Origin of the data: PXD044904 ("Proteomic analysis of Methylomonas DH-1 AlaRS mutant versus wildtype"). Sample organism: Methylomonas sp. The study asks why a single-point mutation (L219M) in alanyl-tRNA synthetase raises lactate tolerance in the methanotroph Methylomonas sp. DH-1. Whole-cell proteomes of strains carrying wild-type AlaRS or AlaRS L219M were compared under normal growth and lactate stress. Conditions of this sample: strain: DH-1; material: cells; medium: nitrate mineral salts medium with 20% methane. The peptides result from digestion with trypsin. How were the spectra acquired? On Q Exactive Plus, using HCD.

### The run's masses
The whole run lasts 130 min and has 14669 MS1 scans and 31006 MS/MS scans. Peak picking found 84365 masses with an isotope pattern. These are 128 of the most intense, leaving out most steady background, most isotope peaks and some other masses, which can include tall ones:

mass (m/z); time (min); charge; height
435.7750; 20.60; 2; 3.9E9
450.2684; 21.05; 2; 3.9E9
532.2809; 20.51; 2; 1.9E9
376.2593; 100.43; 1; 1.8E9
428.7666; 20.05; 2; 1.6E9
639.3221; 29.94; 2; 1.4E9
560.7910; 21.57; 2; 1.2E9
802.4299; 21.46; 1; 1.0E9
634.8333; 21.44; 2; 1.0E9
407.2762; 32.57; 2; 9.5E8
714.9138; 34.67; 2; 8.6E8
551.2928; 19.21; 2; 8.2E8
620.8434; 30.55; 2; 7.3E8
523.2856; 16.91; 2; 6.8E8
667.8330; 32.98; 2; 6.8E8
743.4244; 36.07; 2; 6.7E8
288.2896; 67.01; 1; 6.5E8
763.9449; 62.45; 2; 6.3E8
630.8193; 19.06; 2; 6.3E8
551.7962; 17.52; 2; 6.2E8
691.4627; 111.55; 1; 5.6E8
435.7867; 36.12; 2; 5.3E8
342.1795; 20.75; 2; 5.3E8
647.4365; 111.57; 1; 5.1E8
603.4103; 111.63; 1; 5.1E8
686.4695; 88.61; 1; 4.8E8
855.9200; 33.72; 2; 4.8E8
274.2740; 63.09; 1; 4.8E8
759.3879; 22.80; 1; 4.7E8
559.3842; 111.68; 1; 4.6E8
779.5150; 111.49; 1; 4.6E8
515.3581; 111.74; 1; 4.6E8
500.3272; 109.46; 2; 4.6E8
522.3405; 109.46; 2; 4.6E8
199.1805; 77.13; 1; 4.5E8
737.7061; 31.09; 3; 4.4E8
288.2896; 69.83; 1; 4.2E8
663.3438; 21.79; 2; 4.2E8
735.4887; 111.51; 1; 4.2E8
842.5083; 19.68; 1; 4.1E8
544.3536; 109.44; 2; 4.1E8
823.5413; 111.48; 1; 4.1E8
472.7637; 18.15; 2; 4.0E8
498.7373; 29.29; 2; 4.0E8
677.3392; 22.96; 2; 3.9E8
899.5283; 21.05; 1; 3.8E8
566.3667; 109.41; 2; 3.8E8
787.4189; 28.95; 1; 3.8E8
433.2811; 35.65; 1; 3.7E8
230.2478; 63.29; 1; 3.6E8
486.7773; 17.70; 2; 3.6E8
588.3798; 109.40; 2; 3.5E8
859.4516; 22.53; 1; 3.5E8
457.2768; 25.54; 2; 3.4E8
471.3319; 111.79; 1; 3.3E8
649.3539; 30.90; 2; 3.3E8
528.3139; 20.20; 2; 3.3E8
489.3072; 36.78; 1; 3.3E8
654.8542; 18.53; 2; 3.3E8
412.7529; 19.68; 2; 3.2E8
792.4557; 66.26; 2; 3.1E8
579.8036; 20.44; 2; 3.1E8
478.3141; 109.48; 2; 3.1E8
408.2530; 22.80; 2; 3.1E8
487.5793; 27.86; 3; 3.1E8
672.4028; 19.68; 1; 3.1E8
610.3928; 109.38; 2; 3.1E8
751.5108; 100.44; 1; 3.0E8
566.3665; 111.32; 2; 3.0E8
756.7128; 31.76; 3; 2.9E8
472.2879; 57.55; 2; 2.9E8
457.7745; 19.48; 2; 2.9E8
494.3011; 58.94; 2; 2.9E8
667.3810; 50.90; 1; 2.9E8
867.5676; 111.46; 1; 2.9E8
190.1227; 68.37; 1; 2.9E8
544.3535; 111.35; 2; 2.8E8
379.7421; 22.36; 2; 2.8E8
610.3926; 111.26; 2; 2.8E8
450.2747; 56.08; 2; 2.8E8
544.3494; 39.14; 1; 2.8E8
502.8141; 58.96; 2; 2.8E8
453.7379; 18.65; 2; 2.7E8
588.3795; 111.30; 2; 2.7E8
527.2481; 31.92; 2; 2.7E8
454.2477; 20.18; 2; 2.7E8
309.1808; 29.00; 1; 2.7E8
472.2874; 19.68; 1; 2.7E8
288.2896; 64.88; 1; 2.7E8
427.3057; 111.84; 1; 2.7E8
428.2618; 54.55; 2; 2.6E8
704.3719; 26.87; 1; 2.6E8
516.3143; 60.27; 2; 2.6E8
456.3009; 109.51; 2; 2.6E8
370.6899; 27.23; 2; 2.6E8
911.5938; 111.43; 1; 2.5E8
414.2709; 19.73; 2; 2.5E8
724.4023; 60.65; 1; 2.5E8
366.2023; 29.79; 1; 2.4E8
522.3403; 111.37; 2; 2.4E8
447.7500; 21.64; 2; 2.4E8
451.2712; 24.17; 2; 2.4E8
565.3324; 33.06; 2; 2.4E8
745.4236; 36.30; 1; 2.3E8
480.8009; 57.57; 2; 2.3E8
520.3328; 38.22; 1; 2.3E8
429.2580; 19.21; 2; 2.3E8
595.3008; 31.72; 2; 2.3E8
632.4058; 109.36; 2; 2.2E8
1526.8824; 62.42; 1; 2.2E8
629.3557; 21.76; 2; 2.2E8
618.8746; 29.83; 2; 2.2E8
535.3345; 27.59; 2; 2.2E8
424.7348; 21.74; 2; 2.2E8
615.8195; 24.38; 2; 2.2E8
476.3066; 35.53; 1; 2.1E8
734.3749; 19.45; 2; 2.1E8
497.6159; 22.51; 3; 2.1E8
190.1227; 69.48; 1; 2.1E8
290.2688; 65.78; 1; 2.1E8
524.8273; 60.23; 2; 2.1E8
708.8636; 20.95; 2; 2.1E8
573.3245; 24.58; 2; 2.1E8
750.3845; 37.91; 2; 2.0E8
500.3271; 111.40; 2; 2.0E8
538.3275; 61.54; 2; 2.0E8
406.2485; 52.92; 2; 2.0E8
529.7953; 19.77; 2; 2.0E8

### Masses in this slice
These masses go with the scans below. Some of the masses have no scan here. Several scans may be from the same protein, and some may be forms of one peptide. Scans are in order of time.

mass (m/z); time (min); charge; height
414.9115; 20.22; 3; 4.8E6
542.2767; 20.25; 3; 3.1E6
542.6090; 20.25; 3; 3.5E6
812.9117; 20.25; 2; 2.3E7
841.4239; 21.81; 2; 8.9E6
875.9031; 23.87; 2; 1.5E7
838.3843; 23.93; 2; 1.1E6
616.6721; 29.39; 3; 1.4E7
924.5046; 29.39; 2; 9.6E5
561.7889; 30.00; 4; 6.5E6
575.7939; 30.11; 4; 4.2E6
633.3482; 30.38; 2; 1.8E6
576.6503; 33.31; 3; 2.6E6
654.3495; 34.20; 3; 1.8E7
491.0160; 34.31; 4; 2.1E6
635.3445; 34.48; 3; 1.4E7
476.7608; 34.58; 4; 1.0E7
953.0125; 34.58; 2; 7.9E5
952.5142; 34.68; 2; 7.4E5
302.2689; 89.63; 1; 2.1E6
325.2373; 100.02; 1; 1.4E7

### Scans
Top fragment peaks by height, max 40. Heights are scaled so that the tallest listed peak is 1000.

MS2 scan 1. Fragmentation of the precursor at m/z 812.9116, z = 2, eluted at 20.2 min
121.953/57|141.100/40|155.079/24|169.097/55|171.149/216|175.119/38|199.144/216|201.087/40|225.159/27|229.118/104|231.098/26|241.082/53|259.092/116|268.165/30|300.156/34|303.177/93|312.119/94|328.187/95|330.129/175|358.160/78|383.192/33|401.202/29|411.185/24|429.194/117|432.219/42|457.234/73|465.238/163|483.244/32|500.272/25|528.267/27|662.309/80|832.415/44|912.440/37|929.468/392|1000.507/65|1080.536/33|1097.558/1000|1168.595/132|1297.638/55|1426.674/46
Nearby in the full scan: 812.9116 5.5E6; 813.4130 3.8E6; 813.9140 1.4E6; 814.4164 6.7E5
Candidates, best first:
1) VVEEAPAPGITEEQR (99%)
Protein: Biotin carboxylase (A1356_22555, A0A291IHJ9, Methylomonas koyamae)
Assignments: y1 (175.12); y2 (303.18); y3 (432.22); y5 (662.31); y7 (832.42); y8 (929.47); y8^2 (465.24); y9 (1000.51); y10 (1097.56); y11 (1168.60); y12 (1297.64); y13 (1426.67); b2 (199.14); b3 (328.19); b5 (528.27); y8-NH3 (912.44); y10-NH3 (1080.54); a2 (171.15); a5 (500.27); AP internal (169.10); EA internal (201.09); VE internal (229.12); TE internal (231.10); EE-H2O internal (241.08); EE internal (259.09); PGI internal (268.17); EEA-H2O internal (312.12); EEA internal (330.13); VEE internal (358.16); GITE internal (401.20); VEEA internal (429.19)

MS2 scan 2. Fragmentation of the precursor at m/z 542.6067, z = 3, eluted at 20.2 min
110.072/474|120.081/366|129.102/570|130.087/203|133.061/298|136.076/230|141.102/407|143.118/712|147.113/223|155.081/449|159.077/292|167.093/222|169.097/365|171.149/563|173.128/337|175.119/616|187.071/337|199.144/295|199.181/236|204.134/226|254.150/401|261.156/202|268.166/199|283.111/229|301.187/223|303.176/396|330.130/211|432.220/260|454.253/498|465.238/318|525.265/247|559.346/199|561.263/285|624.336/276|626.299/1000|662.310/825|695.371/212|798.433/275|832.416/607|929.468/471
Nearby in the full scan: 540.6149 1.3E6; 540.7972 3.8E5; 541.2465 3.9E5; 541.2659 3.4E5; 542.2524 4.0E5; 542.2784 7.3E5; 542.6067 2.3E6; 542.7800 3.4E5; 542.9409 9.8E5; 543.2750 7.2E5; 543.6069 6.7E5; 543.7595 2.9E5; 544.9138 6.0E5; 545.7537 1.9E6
Candidates, best first:
1) VVEEAPAPGITEEQR isolated at M+1 (90%)
Protein: Biotin carboxylase (A1356_22555, A0A291IHJ9, Methylomonas koyamae)
Assignments: y1 (175.12); y2 (303.18); y3 (432.22); y4 (561.26); y5 (662.31); y7 (832.42); y8 (929.47); y8^2 (465.24); b2 (199.14); a2 (171.15); PGI internal (268.17); EEA internal (330.13)

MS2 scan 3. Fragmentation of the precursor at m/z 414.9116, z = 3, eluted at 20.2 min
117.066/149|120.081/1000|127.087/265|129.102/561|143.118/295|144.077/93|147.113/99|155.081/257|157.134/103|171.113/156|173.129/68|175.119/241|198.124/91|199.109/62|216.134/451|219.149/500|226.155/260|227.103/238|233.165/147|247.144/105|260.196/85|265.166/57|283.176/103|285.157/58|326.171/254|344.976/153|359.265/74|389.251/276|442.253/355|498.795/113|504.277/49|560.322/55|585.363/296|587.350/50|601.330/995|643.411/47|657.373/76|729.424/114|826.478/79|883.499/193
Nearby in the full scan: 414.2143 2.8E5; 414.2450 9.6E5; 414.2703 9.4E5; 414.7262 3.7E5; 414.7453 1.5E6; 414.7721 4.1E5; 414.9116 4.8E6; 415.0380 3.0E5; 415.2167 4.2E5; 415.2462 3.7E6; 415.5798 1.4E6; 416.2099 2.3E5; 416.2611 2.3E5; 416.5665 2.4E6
Candidates, best first:
1) VFIGPKPDTIR (99%)
Protein: Biotin carboxylase (A1356_22555, A0A291IHJ9, Methylomonas koyamae)
Assignments: y1 (175.12); y3 (389.25); y4 (504.28); y5 (601.33); y6 (729.42); y7 (826.48); y8 (883.50); y8^2 (442.25); y9^2 (498.80); b2 (247.14); a2 (219.15); GP-CO internal (127.09); IG-CO internal (143.12); GP internal (155.08); IG internal (171.11); PK internal (226.16); GPK internal (283.18); Imm-F (120.08)

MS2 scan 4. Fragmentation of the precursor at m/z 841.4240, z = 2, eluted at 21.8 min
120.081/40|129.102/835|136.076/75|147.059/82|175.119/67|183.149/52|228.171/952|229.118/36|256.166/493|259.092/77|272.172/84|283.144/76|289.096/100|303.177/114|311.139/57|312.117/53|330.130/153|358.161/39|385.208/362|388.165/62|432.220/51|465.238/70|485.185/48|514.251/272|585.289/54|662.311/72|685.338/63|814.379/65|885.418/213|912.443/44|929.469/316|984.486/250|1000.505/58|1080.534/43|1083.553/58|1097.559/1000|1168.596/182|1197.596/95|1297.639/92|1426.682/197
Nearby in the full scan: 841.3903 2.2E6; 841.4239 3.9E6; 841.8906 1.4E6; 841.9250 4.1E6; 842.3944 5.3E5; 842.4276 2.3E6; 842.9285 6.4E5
Against scan 1, this peptide measures about 57.02 Da heavier. Shared peaks include scan 1's y5, y8, y8^2, y9, y10, y11, y12 and y13. Shifted by that mass: that scan's b2 to 256.17, b3 to 385.21, b5 to 585.29.
Candidates, best first:
1) (cam)-VVEEAPAPGITEEQR (70%)
Protein: Biotin carboxylase (A1356_22555, A0A291IHJ9, Methylomonas koyamae), if the peptide is right
Assignments: y1 (175.12); y2 (303.18); y3 (432.22); y5 (662.31); y8 (929.47); y8^2 (465.24); y9 (1000.51); y10 (1097.56); y11 (1168.60); y12 (1297.64); y13 (1426.68); b2 (256.17); b3 (385.21); b4 (514.25); b5 (585.29); y8-NH3 (912.44); y10-NH3 (1080.53); a1 (129.10); a2 (228.17); VE internal (229.12); EE internal (259.09); EEA-H2O internal (312.12); EEA internal (330.13); VEE internal (358.16)

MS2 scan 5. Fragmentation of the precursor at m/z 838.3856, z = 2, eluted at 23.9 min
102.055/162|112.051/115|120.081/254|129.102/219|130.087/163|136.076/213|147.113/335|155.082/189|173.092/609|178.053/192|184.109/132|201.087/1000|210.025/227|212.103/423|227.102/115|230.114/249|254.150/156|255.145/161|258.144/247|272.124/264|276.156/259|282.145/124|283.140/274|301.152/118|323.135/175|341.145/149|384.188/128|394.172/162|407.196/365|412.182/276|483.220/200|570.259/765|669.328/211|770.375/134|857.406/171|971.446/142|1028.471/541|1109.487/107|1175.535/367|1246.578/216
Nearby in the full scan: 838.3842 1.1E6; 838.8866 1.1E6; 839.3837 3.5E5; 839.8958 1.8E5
Candidates, best first:
1) AEAGTAFGNSTVYMEK (99%)
Protein: Biotin carboxylase (A1356_22555, A0A291IHJ9, Methylomonas koyamae)
Assignments: y1 (147.11); y2 (276.16); y3 (407.20); y4 (570.26); y5 (669.33); y6 (770.38); y7 (857.41); y8 (971.45); y9 (1028.47); y10 (1175.54); y11 (1246.58); b2 (201.09); b3 (272.12); y1-H2O (129.10); y1-NH3 (130.09); y2-H2O (258.14); b5-H2O (412.18); b6-H2O (483.22); a2 (173.09); AGT-H2O internal (212.10); AGT internal (230.11); AGTA internal (301.15); Imm-E (102.06); Imm-F (120.08); Imm-Y (136.08)

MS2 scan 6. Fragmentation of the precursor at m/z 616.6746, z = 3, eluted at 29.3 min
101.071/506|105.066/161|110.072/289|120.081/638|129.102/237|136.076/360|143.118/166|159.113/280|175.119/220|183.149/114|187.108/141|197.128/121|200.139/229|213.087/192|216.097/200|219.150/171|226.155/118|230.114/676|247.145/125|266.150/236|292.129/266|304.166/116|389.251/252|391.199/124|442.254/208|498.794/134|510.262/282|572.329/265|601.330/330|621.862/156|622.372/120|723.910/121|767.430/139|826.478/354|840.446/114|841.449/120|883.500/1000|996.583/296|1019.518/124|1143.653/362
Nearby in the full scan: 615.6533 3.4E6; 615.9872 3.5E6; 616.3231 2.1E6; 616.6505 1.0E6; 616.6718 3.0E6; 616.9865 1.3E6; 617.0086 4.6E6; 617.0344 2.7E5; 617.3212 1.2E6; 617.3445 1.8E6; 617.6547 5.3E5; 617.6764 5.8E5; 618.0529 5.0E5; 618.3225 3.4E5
Relative to scan 3, the neutral mass is about 605.29 Da heavier. Shared peaks include scan 3's y1, y3, y5, y7, y8, y8^2 and y9^2.
Candidates, best first:
1) VSQSGFVFIGPKPDTIR (99%)
Protein: Biotin carboxylase (A1356_22555, A0A291IHJ9, Methylomonas koyamae)
Assignments: y1 (175.12); y3 (389.25); y5 (601.33); y7 (826.48); y8 (883.50); y8^2 (442.25); y9 (996.58); y9^2 (498.79); y10 (1143.65); y10^2 (572.33); y11^2 (621.86); y13^2 (723.91); y14^2 (767.43); b2 (187.11); a2 (159.11); PD internal (213.09); SQ internal (216.10); FV-CO internal (219.15); PK internal (226.16); FV internal (247.15); SGF internal (292.13); GFV internal (304.17); SGFV internal (391.20); Imm-Q (101.07); Imm-F (120.08)

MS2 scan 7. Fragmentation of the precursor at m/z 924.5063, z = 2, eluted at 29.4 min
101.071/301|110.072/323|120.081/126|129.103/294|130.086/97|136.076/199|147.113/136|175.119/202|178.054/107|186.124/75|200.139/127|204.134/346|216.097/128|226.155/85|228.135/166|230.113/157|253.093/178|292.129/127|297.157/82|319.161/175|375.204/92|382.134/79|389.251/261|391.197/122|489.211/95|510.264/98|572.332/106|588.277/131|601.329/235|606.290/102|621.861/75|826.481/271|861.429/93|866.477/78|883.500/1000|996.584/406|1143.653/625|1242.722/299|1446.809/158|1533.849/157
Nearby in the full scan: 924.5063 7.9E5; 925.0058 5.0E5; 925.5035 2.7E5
Same neutral mass as scan 6, at another charge and at about the same time. Shared peaks include that scan's y3, y5, y7, y8, y9, y10, y10^2 and y11^2.
Candidates, best first:
1) VSQSGFVFIGPKPDTIR (99%)
Protein: Biotin carboxylase (A1356_22555, A0A291IHJ9, Methylomonas koyamae)
Assignments: y1 (175.12); y3 (389.25); y5 (601.33); y7 (826.48); y8 (883.50); y9 (996.58); y10 (1143.65); y10^2 (572.33); y11 (1242.72); y11^2 (621.86); y13 (1446.81); y14 (1533.85); b6 (606.29); y8-NH3 (866.48); b3-H2O (297.16); b6-H2O (588.28); SQ internal (216.10); PK internal (226.16); SGF internal (292.13); SGFV internal (391.20); Imm-Q (101.07); Imm-F (120.08)

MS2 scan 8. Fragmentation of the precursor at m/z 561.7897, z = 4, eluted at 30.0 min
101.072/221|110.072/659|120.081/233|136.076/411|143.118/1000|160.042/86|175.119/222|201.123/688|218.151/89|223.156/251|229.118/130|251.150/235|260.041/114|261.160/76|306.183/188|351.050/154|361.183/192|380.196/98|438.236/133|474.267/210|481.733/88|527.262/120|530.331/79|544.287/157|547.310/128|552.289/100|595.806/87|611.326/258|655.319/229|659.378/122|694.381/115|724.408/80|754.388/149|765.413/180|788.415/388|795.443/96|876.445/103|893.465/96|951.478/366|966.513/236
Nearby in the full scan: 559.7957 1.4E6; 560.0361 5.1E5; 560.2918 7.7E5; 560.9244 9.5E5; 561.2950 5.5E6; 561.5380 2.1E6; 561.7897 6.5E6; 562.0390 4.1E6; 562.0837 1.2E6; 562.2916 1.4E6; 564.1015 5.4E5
Candidates, best first:
1) HIEFQVLADSHGNAIHLGER isolated at M+1 (99%)
Protein: Biotin carboxylase (A1356_22555, A0A291IHJ9, Methylomonas koyamae)
Assignments: y1 (175.12); y3 (361.18); y4 (474.27); y5 (611.33); y6 (724.41); y7 (795.44); y9 (966.51); y10^2 (552.29); y11^2 (595.81); b2 (251.15); b3 (380.20); b4 (527.26); b5 (655.32); b6 (754.39); a2 (223.16); Imm-Q (101.07); Imm-H (110.07); Imm-F (120.08)

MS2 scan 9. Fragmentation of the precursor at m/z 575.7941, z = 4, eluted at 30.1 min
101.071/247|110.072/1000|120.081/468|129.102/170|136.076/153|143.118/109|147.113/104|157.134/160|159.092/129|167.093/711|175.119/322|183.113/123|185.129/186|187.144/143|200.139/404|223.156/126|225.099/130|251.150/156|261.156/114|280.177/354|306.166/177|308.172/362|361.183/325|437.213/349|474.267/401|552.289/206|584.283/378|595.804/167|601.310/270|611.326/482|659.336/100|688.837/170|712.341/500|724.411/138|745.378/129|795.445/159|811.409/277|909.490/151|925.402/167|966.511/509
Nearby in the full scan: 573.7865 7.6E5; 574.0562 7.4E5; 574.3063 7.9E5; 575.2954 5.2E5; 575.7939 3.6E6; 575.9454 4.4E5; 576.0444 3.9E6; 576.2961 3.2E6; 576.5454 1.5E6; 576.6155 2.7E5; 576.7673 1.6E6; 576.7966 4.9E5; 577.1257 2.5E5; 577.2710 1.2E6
Candidates, best first:
1) (cam)-HIEFQVLADSHGNAIHLGER (40%)
2) H(cam)IEFQVLADSHGNAIHLGER (25%)
Protein: Biotin carboxylase (A1356_22555, A0A291IHJ9, Methylomonas koyamae), if the peptide is right
Assignments (first sequence): y1 (175.12); y3 (361.18); y4 (474.27); y5 (611.33); y5^2 (306.17); y6 (724.41); y7 (795.45); y8 (909.49); y9 (966.51); y10^2 (552.29); y11^2 (595.80); y13^2 (688.84); y14^2 (745.38); b2 (308.17); b3 (437.21); b4 (584.28); b5 (712.34); b6 (811.41); a1 (167.09); a2 (280.18); LA-CO internal (157.13); LA internal (185.13); IH-CO internal (223.16); SH internal (225.10); IH internal (251.15); Imm-Q (101.07); Imm-H (110.07); Imm-F (120.08)

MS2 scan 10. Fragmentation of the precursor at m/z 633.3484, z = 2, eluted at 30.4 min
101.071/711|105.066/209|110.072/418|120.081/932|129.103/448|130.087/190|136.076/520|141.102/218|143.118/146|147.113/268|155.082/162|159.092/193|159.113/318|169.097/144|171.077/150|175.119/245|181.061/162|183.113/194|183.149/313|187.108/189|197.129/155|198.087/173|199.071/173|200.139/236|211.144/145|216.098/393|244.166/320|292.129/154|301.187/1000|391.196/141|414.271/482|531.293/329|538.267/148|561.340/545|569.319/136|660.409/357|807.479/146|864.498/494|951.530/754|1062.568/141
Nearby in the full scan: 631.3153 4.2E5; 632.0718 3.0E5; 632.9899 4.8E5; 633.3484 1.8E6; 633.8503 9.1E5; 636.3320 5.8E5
Compared with scan 7, this peptide measures about 582.32 Da lighter. Moved by the same mass: that scan's y7 to 244.17 (y2 here), y8 to 301.19 (y3 here), y9 to 414.27 (y4 here), y10 to 561.34 (y5 here), y11 to 660.41 (y6 here).
Candidates, best first:
1) VSQSGFVFIGPK (99%)
Protein: Biotin carboxylase (A1356_22555, A0A291IHJ9, Methylomonas koyamae)
Assignments: y1 (147.11); y2 (244.17); y3 (301.19); y4 (414.27); y5 (561.34); y6 (660.41); y7 (807.48); y8 (864.50); y9 (951.53); b2 (187.11); y1-H2O (129.10); y1-NH3 (130.09); y10-NH3 (1062.57); y10-H2O^2 (531.29); b2-H2O (169.10); a2 (159.11); GP internal (155.08); SQ-H2O internal (198.09); SQ internal (216.10); SGF internal (292.13); SGFV internal (391.20); Imm-Q (101.07); Imm-F (120.08)

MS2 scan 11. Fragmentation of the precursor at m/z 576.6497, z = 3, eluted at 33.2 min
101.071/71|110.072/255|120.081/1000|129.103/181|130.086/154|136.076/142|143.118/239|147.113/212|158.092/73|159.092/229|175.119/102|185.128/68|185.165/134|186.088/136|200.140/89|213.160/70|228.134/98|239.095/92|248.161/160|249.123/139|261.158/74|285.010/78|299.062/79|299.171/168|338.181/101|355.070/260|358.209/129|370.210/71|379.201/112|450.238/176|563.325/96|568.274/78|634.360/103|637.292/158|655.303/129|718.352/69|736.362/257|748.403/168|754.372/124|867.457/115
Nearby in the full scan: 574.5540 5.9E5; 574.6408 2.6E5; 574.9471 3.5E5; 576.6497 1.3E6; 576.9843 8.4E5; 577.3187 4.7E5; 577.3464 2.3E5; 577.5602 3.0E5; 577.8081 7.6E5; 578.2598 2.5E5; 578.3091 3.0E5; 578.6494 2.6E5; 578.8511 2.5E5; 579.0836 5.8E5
Candidates, best first:
1) TVHTESVLLNAIAMTK (99%)
Protein: Biotin carboxylase (A1356_22555, A0A291IHJ9, Methylomonas koyamae)
Assignments: y1 (147.11); y2 (248.16); y3 (379.20); y4 (450.24); y5 (563.33); y6 (634.36); y7 (748.40); b3 (338.18); b5 (568.27); b6 (655.30); b7 (754.37); b8 (867.46); y1-H2O (129.10); y1-NH3 (130.09); b6-H2O (637.29); b7-H2O (736.36); LNA internal (299.17); NAIA internal (370.21); Imm-H (110.07)

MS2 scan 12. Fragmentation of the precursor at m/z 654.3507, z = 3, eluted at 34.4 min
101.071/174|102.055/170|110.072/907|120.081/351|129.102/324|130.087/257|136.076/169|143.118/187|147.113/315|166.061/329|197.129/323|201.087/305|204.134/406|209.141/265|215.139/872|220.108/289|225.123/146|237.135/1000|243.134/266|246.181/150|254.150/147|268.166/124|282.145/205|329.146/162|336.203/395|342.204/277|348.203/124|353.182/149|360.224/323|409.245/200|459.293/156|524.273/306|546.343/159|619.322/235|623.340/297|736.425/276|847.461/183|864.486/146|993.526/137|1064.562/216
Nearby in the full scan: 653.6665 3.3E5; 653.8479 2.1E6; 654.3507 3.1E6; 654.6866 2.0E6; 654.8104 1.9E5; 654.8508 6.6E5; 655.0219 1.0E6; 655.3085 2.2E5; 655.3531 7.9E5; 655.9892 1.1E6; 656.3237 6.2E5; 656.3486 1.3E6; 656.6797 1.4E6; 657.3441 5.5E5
Candidates, best first: unidentified

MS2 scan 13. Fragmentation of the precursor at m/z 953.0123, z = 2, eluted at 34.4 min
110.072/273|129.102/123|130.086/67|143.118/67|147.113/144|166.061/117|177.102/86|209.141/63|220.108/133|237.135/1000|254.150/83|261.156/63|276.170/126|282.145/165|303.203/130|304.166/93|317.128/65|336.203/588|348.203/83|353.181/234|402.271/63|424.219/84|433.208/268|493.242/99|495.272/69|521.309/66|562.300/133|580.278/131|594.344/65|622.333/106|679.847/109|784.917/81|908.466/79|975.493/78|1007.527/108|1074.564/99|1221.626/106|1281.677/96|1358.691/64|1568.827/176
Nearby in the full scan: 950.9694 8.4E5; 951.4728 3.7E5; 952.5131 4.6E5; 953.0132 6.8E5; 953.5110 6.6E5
Candidates, best first:
1) VHVPLHFVNEAVC(cam)VGVK isolated at M+1 (99%)
Protein: Large ribosomal subunit protein bL25 (rplY, A0A291INI7, Methylomonas koyamae)
Assignments: y1 (147.11); y3 (303.20); y4 (402.27); y5 (562.30); y9 (975.49); y10 (1074.56); y11 (1221.63); y12 (1358.69); y12^2 (679.85); y14 (1568.83); y14^2 (784.92); b2 (237.14); b3 (336.20); b11^2 (622.33); y1-H2O (129.10); y1-NH3 (130.09); a2 (209.14); C(cam)VG internal (317.13); PLH internal (348.20); PLHF internal (495.27); PLHFV internal (594.34); Imm-H (110.07)

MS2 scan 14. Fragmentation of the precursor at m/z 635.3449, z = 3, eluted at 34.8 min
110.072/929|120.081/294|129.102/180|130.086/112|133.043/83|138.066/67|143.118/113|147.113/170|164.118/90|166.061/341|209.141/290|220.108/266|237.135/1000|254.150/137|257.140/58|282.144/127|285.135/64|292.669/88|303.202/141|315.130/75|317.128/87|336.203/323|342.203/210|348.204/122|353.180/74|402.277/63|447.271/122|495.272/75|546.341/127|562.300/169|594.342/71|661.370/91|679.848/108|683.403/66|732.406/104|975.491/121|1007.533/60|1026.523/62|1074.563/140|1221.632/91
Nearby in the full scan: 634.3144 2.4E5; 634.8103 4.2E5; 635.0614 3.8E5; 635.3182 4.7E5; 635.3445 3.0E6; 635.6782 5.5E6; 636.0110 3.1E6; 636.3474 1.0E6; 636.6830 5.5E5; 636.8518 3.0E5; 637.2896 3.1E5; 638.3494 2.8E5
Candidates, best first:
1) VHVPLHFVNEAVC(cam)VGVK (99%)
Protein: Large ribosomal subunit protein bL25 (rplY, A0A291INI7, Methylomonas koyamae)
Assignments: y1 (147.11); y3 (303.20); y5 (562.30); y6 (661.37); y7 (732.41); y9 (975.49); y10 (1074.56); y11 (1221.63); y12^2 (679.85); b2 (237.14); b3 (336.20); b5 (546.34); b6 (683.40); b6^2 (342.20); y1-H2O (129.10); y1-NH3 (130.09); a2 (209.14); HF-CO internal (257.14); HF internal (285.14); NEA internal (315.13); C(cam)VG internal (317.13); PLH internal (348.20); HVPL internal (447.27); PLHF internal (495.27); PLHFV internal (594.34); Imm-H (110.07); Imm-F (120.08); Imm-C(cam) (133.04)

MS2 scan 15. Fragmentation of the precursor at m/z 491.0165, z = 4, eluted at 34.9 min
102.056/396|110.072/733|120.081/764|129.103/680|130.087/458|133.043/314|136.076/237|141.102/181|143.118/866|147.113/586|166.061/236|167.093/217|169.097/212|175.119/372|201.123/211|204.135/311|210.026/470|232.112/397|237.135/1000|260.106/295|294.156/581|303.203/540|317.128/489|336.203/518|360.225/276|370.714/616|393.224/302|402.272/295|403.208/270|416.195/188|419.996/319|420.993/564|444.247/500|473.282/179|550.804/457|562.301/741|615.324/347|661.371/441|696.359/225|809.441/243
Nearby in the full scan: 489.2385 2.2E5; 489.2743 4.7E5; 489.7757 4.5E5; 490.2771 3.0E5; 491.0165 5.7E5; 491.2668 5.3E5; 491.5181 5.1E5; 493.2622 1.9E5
Candidates, best first:
1) (cam)-VHVPLHFVNEAVC(cam)VGVK (40%)
2) VHVPLH(cam)FVNEAVC(cam)VGVK (15%)
3) VH(cam)VPLHFVNEAVC(cam)VGVK (10%)
Protein: Large ribosomal subunit protein bL25 (rplY, A0A291INI7, Methylomonas koyamae), if the peptide is right
Assignments (first sequence): y1 (147.11); y3 (303.20); y4 (402.27); y5 (562.30); y6 (661.37); b2 (294.16); b3 (393.22); b6^2 (370.71); b7^2 (444.25); b9^2 (550.80); b10^2 (615.32); y1-NH3 (130.09); a1 (129.10); VC(cam)-CO internal (232.11); HV internal (237.14); VC(cam) internal (260.11); C(cam)VG internal (317.13); VC(cam)VG internal (416.20); Imm-E (102.06); Imm-H (110.07); Imm-F (120.08); Imm-C(cam) (133.04)

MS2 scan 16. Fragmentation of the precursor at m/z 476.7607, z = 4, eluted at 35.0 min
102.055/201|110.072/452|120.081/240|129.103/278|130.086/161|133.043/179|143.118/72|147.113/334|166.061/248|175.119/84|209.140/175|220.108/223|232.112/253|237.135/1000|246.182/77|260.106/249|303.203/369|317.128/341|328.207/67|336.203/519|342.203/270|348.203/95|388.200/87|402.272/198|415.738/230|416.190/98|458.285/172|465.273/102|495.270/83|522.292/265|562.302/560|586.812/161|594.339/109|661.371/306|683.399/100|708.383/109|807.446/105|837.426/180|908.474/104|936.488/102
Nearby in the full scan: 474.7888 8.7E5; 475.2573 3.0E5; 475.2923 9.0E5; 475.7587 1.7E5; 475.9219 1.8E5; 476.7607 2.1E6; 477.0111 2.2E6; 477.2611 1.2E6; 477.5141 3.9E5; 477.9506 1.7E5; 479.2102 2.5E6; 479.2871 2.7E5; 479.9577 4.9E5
The same neutral mass as scan 14, in a different charge state and at about the same time. Shared peaks include that scan's b2, b3, b6, b6^2, y1, y3, y5 and y6.
Candidates, best first:
1) VHVPLHFVNEAVC(cam)VGVK (99%)
Protein: Large ribosomal subunit protein bL25 (rplY, A0A291INI7, Methylomonas koyamae)
Assignments: y1 (147.11); y2 (246.18); y3 (303.20); y4 (402.27); y5 (562.30); y6 (661.37); b2 (237.14); b3 (336.20); b6 (683.40); b6^2 (342.20); b7^2 (415.74); b8^2 (465.27); b9^2 (522.29); b10^2 (586.81); y1-H2O (129.10); y1-NH3 (130.09); a2 (209.14); VC(cam)-CO internal (232.11); VC(cam) internal (260.11); C(cam)VG internal (317.13); PLH internal (348.20); PLHF internal (495.27); PLHFV internal (594.34); PLHFVN internal (708.38); Imm-E (102.06); Imm-H (110.07); Imm-F (120.08); Imm-C(cam) (133.04)

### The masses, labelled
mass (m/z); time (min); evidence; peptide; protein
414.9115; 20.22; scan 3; VFIGPKPDTIR; Biotin carboxylase (A0A291IHJ9)
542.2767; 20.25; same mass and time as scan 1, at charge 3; VVEEAPAPGITEEQR; Biotin carboxylase (A0A291IHJ9)
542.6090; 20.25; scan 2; VVEEAPAPGITEEQR isolated at M+1; Biotin carboxylase (A0A291IHJ9)
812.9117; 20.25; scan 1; VVEEAPAPGITEEQR; Biotin carboxylase (A0A291IHJ9)
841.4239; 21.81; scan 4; (cam)-VVEEAPAPGITEEQR (uncertain); Biotin carboxylase (A0A291IHJ9), if the peptide is right
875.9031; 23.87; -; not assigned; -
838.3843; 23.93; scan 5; AEAGTAFGNSTVYMEK; Biotin carboxylase (A0A291IHJ9)
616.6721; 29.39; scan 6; VSQSGFVFIGPKPDTIR; Biotin carboxylase (A0A291IHJ9)
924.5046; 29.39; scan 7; VSQSGFVFIGPKPDTIR; Biotin carboxylase (A0A291IHJ9)
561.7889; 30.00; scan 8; HIEFQVLADSHGNAIHLGER isolated at M+1; Biotin carboxylase (A0A291IHJ9)
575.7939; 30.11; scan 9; (cam)-HIEFQVLADSHGNAIHLGER (only a guess); Biotin carboxylase (A0A291IHJ9), if the peptide is right
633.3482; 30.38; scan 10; VSQSGFVFIGPK; Biotin carboxylase (A0A291IHJ9)
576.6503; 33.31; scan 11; TVHTESVLLNAIAMTK; Biotin carboxylase (A0A291IHJ9)
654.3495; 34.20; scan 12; not assigned; -
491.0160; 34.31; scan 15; (cam)-VHVPLHFVNEAVC(cam)VGVK (only a guess); rplY, if the peptide is right
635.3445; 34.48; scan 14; VHVPLHFVNEAVC(cam)VGVK; rplY
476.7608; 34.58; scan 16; VHVPLHFVNEAVC(cam)VGVK; rplY
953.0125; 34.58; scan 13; VHVPLHFVNEAVC(cam)VGVK isolated at M+1; rplY
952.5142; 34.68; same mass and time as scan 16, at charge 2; VHVPLHFVNEAVC(cam)VGVK; rplY
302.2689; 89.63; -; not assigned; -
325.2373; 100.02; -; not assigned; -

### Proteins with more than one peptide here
- Scans 1, 2, 3, 5, 6, 7, 8, 10 and 11: 7 peptides of Biotin carboxylase (A1356_22555, A0A291IHJ9, Methylomonas koyamae). These scans cover residues 95-111, 171-202, 209-228 and 239-253 of its 447 residues. Scans 4 and 9 may belong here too.